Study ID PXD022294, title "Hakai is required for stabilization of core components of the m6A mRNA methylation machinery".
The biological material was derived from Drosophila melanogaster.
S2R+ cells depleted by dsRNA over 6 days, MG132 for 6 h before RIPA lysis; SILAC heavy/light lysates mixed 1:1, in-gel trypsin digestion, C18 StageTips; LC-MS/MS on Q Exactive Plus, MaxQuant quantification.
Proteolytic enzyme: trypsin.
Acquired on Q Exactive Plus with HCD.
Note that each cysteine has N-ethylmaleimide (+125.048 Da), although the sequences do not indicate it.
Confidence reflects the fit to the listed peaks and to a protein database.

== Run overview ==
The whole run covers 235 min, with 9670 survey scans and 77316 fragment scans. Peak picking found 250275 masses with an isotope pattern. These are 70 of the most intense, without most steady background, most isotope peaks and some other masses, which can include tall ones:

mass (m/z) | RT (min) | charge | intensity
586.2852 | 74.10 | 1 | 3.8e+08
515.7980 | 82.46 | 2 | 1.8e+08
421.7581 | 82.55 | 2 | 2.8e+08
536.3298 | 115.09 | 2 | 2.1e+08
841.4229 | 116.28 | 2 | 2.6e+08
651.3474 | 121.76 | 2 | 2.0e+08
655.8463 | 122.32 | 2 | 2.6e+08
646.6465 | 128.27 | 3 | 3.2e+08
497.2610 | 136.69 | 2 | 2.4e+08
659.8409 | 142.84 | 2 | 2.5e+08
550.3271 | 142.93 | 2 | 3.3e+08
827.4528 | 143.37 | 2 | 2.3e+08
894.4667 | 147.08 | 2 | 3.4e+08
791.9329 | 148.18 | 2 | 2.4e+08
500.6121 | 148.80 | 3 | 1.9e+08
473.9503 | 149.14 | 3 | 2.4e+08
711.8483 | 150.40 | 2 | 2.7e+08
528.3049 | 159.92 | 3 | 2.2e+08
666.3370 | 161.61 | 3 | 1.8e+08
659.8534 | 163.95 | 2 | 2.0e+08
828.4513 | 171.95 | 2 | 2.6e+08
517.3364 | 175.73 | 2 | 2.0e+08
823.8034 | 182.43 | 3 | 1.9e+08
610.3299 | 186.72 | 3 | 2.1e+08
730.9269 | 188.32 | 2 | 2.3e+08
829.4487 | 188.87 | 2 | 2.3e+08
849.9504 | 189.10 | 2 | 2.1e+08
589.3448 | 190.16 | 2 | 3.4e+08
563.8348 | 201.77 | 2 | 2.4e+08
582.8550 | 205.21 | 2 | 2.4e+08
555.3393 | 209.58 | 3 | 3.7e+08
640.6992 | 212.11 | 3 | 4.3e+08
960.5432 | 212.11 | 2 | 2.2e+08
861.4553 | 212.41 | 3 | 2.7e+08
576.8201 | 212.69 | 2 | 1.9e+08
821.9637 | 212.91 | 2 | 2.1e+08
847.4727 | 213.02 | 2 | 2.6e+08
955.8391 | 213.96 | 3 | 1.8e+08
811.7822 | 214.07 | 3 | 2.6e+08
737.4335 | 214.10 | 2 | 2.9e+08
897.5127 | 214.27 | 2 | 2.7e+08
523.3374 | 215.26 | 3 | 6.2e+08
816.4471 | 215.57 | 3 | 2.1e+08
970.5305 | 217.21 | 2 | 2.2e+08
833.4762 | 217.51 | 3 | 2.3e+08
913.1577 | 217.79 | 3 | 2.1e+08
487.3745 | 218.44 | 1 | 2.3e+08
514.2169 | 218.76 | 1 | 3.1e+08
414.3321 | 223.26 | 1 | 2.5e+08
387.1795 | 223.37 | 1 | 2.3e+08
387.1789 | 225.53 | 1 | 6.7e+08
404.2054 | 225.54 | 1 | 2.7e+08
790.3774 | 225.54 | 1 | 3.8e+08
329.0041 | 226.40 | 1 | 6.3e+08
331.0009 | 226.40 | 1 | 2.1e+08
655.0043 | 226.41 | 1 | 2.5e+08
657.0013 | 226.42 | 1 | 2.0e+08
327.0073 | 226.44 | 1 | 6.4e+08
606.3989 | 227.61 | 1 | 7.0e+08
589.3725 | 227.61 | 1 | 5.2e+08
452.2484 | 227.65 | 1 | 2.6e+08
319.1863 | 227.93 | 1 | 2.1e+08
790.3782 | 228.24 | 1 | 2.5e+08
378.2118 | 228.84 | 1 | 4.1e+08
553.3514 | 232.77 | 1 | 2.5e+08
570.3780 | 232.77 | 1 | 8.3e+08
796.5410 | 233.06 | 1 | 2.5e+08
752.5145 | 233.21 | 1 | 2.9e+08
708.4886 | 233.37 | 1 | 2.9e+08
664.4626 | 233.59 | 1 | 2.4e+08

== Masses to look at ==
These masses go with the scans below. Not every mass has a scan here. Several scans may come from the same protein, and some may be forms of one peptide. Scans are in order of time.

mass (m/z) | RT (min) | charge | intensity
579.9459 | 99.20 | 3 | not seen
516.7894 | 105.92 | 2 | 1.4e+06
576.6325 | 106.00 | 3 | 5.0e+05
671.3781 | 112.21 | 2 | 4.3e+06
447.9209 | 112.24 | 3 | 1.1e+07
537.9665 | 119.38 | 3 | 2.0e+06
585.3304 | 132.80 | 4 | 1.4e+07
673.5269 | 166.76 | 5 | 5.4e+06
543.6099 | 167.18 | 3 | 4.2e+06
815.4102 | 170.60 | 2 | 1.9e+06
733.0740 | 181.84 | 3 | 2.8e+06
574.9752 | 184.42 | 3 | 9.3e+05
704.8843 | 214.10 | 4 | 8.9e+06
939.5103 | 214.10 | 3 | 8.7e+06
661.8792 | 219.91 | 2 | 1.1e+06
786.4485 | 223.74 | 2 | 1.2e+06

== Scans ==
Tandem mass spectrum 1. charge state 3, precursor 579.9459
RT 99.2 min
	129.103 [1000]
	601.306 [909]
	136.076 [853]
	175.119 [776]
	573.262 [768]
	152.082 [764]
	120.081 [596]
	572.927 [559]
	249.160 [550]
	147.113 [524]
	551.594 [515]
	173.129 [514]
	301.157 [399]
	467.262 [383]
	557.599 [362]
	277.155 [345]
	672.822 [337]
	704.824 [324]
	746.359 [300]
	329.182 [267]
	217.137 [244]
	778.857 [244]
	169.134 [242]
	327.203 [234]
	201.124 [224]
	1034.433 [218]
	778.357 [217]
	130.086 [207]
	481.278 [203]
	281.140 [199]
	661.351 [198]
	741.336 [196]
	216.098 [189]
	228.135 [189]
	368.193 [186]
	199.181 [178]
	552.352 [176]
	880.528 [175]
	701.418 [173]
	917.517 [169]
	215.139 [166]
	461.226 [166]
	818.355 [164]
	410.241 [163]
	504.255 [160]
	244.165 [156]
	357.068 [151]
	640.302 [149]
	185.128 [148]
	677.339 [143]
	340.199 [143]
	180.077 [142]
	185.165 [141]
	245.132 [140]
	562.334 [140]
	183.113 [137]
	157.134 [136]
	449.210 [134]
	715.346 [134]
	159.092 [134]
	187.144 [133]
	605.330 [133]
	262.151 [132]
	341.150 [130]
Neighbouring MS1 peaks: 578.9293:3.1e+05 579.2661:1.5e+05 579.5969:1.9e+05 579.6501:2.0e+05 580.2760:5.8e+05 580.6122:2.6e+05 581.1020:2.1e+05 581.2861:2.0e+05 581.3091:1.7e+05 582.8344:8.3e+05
Fragment annotation: none
ID: unassigned

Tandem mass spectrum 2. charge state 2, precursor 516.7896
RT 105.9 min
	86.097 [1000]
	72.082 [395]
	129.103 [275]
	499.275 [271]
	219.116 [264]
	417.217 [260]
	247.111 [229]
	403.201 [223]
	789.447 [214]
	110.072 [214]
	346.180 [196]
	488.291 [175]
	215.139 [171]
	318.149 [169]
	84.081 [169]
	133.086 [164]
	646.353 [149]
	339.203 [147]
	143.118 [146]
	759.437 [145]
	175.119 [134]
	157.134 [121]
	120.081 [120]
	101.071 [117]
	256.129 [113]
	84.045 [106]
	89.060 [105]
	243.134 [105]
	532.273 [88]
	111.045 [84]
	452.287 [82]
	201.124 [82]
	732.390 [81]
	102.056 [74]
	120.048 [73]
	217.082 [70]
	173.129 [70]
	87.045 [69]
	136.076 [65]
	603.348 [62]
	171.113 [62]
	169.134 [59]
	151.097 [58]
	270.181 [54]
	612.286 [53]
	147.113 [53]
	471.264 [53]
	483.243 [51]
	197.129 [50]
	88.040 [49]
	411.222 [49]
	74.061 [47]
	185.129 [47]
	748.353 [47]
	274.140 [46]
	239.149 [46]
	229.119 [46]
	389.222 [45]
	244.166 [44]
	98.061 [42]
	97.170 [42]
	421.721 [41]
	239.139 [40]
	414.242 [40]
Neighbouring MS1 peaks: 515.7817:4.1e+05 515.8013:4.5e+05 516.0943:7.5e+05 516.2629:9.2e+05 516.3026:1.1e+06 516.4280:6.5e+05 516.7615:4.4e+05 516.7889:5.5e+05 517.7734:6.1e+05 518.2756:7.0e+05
Fragment annotation: 175.12 y1+; 646.35 y6+; 759.44 y7+; 274.14 b3+; 256.13 b3-H2O+; 72.08 immonium V; 84.05 immonium E-H2O; 86.10 immonium L/I; 102.06 immonium E
ID: SSVIESVVGR
Assignment confidence: good
Protein: dynamin GTPase (Drp1, Q8IHG0)

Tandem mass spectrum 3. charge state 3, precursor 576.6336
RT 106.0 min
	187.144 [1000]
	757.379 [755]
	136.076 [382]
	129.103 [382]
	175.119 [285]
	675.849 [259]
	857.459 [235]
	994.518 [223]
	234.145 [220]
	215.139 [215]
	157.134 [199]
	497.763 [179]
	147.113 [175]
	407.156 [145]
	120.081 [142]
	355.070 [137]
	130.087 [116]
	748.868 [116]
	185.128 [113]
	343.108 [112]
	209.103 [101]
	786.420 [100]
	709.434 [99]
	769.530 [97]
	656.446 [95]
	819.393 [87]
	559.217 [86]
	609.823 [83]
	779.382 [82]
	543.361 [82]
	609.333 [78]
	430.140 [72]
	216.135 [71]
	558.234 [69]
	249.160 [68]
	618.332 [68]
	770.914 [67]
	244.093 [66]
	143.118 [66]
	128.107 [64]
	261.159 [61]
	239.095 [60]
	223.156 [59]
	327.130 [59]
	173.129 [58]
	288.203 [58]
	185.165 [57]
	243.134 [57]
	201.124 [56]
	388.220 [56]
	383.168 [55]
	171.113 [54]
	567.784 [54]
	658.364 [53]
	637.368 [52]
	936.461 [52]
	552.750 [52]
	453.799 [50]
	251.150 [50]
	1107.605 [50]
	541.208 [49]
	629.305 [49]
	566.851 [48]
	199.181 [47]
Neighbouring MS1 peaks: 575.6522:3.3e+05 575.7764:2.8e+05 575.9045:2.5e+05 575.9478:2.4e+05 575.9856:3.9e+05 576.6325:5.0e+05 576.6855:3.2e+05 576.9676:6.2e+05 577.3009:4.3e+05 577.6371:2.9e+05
Fragment annotation: 175.12 y1+; 288.20 y2+; 658.36 y5+; 786.42 y6+; 857.46 y7+; 994.52 y8+; 497.76 y8++; 1107.61 y9+; 618.33 y10++; 675.85 y11++; 757.38 y12++; 215.14 b2+; 609.82 y10-NH3++; 748.87 y12-NH3++; 187.14 a2+; 209.10 internal-HA; 223.16 internal-IH-CO; 244.09 internal-DQ; 251.15 internal-IH; 407.16 internal-YDQ; 136.08 immonium Y
ID: TLYDQIHAQQNQLR
Assignment confidence: firm
Protein: Conserved oligomeric Golgi complex subunit 1 (Cog1, Q9VGC3)

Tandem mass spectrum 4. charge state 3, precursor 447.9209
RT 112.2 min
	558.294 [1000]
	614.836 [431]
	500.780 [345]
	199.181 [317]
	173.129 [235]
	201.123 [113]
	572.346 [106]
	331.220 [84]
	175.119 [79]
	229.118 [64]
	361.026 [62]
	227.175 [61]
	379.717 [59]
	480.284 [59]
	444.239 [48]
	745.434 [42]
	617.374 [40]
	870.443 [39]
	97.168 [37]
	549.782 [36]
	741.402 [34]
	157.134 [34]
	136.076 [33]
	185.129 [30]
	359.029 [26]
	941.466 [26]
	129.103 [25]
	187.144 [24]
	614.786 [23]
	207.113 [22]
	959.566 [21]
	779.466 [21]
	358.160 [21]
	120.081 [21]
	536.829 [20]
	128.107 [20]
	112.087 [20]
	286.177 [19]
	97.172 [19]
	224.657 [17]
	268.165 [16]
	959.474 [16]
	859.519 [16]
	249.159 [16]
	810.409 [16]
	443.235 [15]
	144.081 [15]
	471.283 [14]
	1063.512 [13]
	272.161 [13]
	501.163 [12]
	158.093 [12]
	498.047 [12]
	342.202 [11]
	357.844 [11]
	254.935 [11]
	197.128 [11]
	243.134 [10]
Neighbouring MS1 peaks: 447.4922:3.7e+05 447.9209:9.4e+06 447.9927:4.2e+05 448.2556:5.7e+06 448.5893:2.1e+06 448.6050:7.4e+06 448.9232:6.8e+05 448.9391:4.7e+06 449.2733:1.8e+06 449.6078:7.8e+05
Fragment annotation: 175.12 y1+; 331.22 y2+; 379.72 y6++; 444.24 y7++; 500.78 y8++; 558.29 y9++; 614.84 y10++; 227.18 b2+; 342.20 b3+; 158.09 y1-NH3+; 443.24 y3-NH3+; 741.40 y6-NH3+; 870.44 y7-NH3+; 549.78 y9-NH3++; 199.18 a2+; 229.12 internal-ID; 243.13 internal-LE; 358.16 internal-DLE; 112.09 immonium R-NH3
ID: IIDLEANIERR
Assignment confidence: firm
Protein: Toutatis, isoform E (tou, A8DYA3)
Likely co-fragmented peptide: SIALTIQSINKR (3+), giving 201.12 b2+; 272.16 b3+; 617.37 y5+; 745.43 y6+; 959.57 y8+

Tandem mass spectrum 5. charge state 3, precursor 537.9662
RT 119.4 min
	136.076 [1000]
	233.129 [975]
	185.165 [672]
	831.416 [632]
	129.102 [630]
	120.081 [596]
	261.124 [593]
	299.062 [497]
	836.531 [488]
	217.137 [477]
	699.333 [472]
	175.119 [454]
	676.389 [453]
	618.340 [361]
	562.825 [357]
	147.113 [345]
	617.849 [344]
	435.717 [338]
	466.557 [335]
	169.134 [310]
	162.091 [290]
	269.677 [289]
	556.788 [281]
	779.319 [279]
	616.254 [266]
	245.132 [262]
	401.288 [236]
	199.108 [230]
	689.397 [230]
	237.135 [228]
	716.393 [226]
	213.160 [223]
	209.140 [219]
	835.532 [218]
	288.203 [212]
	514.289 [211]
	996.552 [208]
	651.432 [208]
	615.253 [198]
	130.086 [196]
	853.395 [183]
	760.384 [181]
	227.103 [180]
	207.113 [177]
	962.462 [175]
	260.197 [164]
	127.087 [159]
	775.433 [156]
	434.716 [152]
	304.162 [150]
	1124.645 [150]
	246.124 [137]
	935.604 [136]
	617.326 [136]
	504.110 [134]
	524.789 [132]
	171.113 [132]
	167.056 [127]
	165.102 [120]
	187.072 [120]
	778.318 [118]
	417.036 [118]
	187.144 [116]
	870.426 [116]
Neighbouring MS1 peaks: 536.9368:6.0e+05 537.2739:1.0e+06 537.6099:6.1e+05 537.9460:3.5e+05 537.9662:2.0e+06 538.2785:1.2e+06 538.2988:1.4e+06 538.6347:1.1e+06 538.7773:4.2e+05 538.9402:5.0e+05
Fragment annotation: none
ID: no reliable match

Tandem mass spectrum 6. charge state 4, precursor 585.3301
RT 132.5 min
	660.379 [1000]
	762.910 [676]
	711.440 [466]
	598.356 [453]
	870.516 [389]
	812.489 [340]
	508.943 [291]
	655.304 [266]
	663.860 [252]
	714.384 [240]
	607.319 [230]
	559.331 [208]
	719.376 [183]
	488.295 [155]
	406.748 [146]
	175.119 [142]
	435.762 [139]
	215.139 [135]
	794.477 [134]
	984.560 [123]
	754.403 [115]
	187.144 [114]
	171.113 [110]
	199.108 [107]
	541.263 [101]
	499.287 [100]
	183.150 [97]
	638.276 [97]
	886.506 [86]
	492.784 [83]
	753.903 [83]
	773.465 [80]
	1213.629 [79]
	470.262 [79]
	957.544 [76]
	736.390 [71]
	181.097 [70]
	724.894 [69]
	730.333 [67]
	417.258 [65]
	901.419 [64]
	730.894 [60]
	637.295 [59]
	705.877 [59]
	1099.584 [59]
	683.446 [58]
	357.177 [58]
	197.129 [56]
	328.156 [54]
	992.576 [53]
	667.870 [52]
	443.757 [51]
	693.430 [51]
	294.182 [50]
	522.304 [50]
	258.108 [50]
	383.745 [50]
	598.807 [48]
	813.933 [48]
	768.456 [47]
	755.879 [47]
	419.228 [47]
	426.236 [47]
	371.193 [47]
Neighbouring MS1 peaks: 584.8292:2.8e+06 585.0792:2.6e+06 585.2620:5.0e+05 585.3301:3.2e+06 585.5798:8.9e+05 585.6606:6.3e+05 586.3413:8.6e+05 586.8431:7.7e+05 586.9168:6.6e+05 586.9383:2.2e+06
Fragment annotation: none
ID: unassigned
Seems to contain ions of: KLQEVLTPTLNDNPITAANKR (4+), giving 175.12 y1+; 417.26 y3+; 488.30 y4+; 499.29 b4+; 559.33 y5+; 598.36 b5+; 660.38 y6+; 711.44 b6+; 773.47 y7+; 812.49 b7+; 870.52 y8+; 984.56 y9+; 1099.58 y10+; 1213.63 y11+

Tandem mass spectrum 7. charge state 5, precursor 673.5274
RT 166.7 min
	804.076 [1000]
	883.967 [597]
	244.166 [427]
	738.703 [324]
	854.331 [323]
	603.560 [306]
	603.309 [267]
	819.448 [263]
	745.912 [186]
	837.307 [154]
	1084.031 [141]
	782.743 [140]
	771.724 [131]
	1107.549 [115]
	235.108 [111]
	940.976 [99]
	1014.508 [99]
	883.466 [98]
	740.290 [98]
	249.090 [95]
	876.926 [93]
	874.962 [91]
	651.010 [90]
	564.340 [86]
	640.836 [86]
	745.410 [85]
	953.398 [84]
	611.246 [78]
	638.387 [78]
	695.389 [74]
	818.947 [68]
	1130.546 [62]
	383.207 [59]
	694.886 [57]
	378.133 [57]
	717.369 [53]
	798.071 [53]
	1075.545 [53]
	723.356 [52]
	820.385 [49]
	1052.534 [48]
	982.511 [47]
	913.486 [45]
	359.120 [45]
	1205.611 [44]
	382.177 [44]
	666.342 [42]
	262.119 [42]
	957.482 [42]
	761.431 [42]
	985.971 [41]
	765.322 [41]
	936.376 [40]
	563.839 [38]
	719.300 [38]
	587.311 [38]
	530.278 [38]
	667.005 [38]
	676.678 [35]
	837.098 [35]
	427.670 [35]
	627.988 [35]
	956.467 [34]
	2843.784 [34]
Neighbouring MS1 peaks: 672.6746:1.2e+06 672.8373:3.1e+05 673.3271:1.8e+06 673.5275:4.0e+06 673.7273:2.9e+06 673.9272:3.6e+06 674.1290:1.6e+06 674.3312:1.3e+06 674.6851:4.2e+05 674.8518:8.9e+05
Fragment annotation: none
ID: no confident match

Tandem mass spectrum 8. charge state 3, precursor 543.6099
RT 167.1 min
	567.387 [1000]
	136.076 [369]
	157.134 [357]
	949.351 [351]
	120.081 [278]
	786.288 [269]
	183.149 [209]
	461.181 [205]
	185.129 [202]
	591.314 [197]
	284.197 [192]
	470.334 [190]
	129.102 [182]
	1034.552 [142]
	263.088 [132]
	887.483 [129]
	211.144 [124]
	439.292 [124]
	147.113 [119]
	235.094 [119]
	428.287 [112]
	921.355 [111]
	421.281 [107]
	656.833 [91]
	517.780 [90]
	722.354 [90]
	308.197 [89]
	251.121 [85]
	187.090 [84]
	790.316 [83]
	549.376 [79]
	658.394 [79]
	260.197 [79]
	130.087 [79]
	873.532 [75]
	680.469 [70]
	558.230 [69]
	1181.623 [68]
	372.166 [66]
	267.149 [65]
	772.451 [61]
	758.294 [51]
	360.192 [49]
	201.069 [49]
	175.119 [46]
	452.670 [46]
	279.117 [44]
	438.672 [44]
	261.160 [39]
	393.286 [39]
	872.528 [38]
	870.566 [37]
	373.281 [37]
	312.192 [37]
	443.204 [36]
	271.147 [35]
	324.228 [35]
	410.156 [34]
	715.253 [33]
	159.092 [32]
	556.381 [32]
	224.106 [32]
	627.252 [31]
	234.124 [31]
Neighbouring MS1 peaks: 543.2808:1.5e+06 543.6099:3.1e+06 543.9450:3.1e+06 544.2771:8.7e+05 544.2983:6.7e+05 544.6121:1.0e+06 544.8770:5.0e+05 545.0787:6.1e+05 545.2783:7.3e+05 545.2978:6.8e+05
Fragment annotation: 147.11 y1+; 260.20 y2+; 373.28 y3+; 470.33 y4+; 567.39 y5+; 284.20 y5++; 680.47 y6+; 372.17 b3+; 443.20 b4+; 558.23 b5+; 786.29 b6+; 949.35 b7+; 129.10 y1-H2O+; 130.09 y1-NH3+; 758.29 a6+; 921.36 a7+; 308.20 internal-IPP; 324.23 internal-PLL; 421.28 internal-IPPL; 136.08 immonium Y
ID: AYHADCYIPPLLK
Assignment confidence: firm
Protein: Toutatis, isoform E (tou, A8DYA3)

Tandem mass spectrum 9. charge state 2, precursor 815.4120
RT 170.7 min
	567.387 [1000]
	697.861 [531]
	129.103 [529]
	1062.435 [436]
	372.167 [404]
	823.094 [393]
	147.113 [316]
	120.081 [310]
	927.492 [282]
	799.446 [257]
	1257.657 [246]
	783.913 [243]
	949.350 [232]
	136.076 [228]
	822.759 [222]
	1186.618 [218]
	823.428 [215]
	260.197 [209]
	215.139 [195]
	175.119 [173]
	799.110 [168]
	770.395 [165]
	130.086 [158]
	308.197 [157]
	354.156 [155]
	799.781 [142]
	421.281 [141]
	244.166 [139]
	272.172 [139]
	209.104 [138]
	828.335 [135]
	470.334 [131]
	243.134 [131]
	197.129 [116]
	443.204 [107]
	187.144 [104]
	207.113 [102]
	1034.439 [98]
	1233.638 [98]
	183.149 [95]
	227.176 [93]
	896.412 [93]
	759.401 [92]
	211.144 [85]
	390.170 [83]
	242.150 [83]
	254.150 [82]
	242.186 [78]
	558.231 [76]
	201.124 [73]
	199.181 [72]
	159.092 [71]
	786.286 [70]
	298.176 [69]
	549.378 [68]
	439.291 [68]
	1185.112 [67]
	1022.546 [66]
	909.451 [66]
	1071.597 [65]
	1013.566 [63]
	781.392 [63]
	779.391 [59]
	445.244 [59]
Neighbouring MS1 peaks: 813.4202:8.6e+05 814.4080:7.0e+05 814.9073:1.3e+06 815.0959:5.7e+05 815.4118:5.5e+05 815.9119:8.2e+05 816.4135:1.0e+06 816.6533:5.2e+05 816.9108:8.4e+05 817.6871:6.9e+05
Fragment annotation: 147.11 y1+; 260.20 y2+; 470.33 y4+; 567.39 y5+; 1071.60 y8+; 1186.62 y9+; 1257.66 y10+; 697.86 y11++; 779.39 y12++; 372.17 b3+; 443.20 b4+; 558.23 b5+; 786.29 b6+; 949.35 b7+; 1062.44 b8+; 129.10 y1-H2O+; 130.09 y1-NH3+; 242.19 y2-H2O+; 354.16 b3-H2O+; 207.11 a2+; 1034.44 a8+; 183.15 internal-IP-CO; 199.18 internal-LL-CO; 209.10 internal-HA; 211.14 internal-IP; 227.18 internal-LL; 308.20 internal-IPP; 421.28 internal-IPPL; 136.08 immonium Y
ID: AYHADCYIPPLLK with an M+1 precursor
Assignment confidence: firm
Protein: Toutatis, isoform E (tou, A8DYA3)

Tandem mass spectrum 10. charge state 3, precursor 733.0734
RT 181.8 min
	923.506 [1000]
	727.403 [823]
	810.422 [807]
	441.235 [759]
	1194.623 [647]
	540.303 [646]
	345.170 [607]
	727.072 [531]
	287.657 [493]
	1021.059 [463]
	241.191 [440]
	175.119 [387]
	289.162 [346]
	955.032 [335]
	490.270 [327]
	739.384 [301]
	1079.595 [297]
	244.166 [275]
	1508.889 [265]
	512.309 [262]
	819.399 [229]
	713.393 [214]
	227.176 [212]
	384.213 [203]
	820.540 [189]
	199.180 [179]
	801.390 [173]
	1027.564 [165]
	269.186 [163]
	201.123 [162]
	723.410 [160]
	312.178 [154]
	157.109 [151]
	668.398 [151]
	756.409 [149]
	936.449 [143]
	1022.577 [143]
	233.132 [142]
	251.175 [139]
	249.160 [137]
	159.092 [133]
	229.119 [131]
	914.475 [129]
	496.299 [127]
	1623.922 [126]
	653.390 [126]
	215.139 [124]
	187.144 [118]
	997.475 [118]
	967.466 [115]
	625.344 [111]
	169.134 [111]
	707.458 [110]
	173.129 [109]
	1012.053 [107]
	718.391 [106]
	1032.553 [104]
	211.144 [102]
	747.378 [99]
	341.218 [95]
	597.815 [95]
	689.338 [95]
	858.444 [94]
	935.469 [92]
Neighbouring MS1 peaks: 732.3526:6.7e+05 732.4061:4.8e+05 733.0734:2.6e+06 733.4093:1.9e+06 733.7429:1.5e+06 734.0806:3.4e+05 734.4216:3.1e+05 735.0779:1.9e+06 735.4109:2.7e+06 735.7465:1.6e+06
Fragment annotation: 175.12 y1+; 289.16 y2+; 287.66 y4++; 689.34 y5+; 345.17 y5++; 1021.06 y17++; 707.46 b6+; 820.54 b7+; 1508.89 b13+; 1623.92 b14+; 955.03 b16++; 1012.05 b17++; 157.11 y1-H2O+; 997.48 y8-NH3+; 727.07 p-H2O+++; 727.40 p-NH3+++; 341.22 internal-VLQ
ID: RPLVLQLIYSPLDDRENR
Assignment confidence: good
Protein: dynamin GTPase (Drp1, Q8IHG0)

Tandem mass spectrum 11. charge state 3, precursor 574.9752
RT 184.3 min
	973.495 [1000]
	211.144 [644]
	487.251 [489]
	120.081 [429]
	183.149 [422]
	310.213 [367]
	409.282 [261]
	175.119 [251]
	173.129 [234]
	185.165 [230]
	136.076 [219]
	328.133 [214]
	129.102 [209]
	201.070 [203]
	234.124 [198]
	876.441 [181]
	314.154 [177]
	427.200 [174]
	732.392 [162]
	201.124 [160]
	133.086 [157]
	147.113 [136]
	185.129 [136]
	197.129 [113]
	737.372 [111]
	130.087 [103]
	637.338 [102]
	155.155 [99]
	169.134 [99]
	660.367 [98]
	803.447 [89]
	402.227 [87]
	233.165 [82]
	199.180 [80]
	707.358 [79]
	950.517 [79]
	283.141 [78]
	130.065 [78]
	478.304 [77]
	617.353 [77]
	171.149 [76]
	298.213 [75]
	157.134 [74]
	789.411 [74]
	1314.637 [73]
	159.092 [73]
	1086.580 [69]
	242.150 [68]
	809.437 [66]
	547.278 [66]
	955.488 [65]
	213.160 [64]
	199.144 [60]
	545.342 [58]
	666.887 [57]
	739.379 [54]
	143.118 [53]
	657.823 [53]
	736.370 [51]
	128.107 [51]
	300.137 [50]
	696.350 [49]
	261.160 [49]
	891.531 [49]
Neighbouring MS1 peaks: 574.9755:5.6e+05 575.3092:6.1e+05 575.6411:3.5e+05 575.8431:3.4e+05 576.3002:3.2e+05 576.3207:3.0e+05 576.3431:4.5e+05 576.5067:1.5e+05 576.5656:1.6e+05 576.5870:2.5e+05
Fragment annotation: none
ID: no reliable match

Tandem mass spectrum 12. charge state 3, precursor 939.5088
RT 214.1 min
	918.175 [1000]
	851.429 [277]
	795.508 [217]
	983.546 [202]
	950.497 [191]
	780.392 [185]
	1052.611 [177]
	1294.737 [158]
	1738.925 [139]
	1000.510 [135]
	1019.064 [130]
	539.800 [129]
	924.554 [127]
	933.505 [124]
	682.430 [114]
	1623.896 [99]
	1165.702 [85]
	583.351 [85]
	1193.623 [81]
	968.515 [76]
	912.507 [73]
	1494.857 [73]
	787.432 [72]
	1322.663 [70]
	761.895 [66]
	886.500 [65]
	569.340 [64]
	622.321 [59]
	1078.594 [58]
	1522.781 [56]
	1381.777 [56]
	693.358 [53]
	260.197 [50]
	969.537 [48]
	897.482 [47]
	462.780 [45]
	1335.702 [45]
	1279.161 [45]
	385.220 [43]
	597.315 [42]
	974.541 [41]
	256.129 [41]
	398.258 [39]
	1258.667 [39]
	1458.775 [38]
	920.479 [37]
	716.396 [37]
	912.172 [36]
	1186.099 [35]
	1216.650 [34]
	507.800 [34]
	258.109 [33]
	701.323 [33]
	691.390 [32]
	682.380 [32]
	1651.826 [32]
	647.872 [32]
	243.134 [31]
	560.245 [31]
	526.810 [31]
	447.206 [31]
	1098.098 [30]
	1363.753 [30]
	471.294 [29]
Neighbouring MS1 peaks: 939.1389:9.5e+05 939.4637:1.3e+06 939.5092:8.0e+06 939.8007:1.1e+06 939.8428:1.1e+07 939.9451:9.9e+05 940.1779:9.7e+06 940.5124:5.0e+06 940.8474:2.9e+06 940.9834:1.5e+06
Fragment annotation: 260.20 y2+; 622.32 y5+; 693.36 y6+; 780.39 y7+; 851.43 y8+; 950.50 y9+; 1078.59 y10+; 539.80 y10++; 1193.62 y11+; 597.32 y11++; 1322.66 y12+; 1522.78 y14+; 761.90 y14++; 1651.83 y15+; 1216.65 y22++; 385.22 b3+; 569.34 b5+; 682.43 b6+; 795.51 b7+; 398.26 b7++; 924.55 b8+; 462.78 b8++; 1052.61 b9+; 526.81 b9++; 1165.70 b10+; 583.35 b10++; 1294.74 b11+; 647.87 b11++; 1381.78 b12+; 691.39 b12++; 1494.86 b13+; 1623.90 b14+; 1738.93 b15+; 983.55 b17++; 1019.06 b18++; 1098.10 b20++; 1279.16 b23++; 1335.70 b24++; 471.29 y4-CH4SO+; 716.40 y7-CH4SO+; 787.43 y8-CH4SO+; 886.50 y9-CH4SO+; 507.80 y10-CH4SO++; 1258.67 y12-CH4SO+; 1458.78 y14-CH4SO+; 1363.75 b12-H2O+; 682.38 b12-H2O++; 974.54 b17-H2O++; 918.18 p-CH4SO+++; 933.51 p-H2O+++; 243.13 internal-EL; 258.11 internal-EQ
ID: RVELALIEQLESLEDKVASASM[Oxidation]QLK
Assignment confidence: firm
Protein: Toutatis, isoform E (tou, A8DYA3)

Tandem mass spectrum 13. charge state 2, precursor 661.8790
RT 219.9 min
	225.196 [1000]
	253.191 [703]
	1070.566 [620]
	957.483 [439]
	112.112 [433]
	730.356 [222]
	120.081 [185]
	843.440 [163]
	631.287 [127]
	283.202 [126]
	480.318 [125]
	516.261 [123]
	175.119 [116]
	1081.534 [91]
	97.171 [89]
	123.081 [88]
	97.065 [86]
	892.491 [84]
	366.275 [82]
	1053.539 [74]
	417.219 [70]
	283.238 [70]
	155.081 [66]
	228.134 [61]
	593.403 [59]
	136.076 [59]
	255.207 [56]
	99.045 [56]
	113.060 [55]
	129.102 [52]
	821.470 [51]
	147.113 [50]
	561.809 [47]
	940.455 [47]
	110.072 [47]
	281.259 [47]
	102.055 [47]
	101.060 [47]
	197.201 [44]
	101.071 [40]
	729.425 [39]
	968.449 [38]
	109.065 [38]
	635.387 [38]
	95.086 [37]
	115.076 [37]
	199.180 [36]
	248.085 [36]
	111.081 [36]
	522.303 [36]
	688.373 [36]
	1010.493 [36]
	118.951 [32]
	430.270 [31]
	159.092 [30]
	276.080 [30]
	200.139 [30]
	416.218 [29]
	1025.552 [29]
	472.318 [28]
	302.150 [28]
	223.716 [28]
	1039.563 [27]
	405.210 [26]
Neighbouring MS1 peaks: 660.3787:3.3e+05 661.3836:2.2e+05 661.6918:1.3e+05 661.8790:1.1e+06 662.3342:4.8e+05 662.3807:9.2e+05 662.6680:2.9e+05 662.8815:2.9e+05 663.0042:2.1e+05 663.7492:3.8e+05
Fragment annotation: 175.12 y1+; 730.36 y5+; 843.44 y6+; 155.08 b2+; 480.32 b5+; 593.40 b6+
ID: GPIVLILVDCR
Assignment confidence: good
Protein: Putative ATP-dependent RNA helicase CG14443 (CG14443, Q9W3Y5)

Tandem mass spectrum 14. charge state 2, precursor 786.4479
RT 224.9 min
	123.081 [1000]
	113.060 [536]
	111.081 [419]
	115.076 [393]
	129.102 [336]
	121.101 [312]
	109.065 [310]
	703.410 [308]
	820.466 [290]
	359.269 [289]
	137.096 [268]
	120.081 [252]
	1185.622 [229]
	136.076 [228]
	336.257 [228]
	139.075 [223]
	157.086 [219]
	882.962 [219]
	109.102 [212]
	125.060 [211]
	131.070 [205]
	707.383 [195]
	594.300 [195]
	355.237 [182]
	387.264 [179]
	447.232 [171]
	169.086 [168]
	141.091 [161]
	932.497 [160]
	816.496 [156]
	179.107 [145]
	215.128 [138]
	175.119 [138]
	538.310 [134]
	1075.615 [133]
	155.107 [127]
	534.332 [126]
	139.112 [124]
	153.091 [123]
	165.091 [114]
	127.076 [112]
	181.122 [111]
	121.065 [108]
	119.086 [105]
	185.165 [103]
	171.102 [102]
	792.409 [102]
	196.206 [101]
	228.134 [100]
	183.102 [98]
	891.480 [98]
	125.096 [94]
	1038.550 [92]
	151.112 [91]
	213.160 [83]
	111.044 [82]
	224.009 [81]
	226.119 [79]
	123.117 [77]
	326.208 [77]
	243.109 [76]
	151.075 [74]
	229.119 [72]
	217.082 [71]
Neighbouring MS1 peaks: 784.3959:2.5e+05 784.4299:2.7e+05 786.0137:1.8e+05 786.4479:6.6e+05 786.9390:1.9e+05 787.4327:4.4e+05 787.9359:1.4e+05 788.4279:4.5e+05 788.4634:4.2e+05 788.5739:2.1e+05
Fragment annotation: none
ID: not identified

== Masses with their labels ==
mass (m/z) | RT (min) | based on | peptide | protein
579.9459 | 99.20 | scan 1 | unassigned | -
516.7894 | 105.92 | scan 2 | SSVIESVVGR | Drp1
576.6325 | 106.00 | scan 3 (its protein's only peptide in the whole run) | TLYDQIHAQQNQLR | Cog1 (rests on one peptide)
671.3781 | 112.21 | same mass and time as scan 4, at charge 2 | IIDLEANIERR | tou
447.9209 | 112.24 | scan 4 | IIDLEANIERR | tou
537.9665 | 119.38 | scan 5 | unassigned | -
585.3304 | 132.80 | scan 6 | unassigned | -
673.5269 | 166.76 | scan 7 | unassigned | -
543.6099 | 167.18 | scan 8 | AYHADCYIPPLLK | tou
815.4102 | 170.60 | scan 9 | AYHADCYIPPLLK with an M+1 precursor | tou
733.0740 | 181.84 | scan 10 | RPLVLQLIYSPLDDRENR | Drp1
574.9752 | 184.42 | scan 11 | unassigned | -
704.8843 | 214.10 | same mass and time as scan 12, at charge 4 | RVELALIEQLESLEDKVASASM[Oxidation]QLK | tou
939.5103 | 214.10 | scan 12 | RVELALIEQLESLEDKVASASM[Oxidation]QLK | tou
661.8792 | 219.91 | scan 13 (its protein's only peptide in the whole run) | GPIVLILVDCR | CG14443 (rests on one peptide)
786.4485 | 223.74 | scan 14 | unassigned | -

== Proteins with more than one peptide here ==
- Scans 2 and 10: 2 peptides of dynamin GTPase (Drp1, Q8IHG0). These scans cover residues 39-48 and 61-78 of its 735 residues.
- Scans 4, 8, 9 and 12: 3 peptides of Toutatis, isoform E (tou, A8DYA3). These scans cover residues 2262-2286, 2322-2332 and 2718-2730 of its 3131 residues.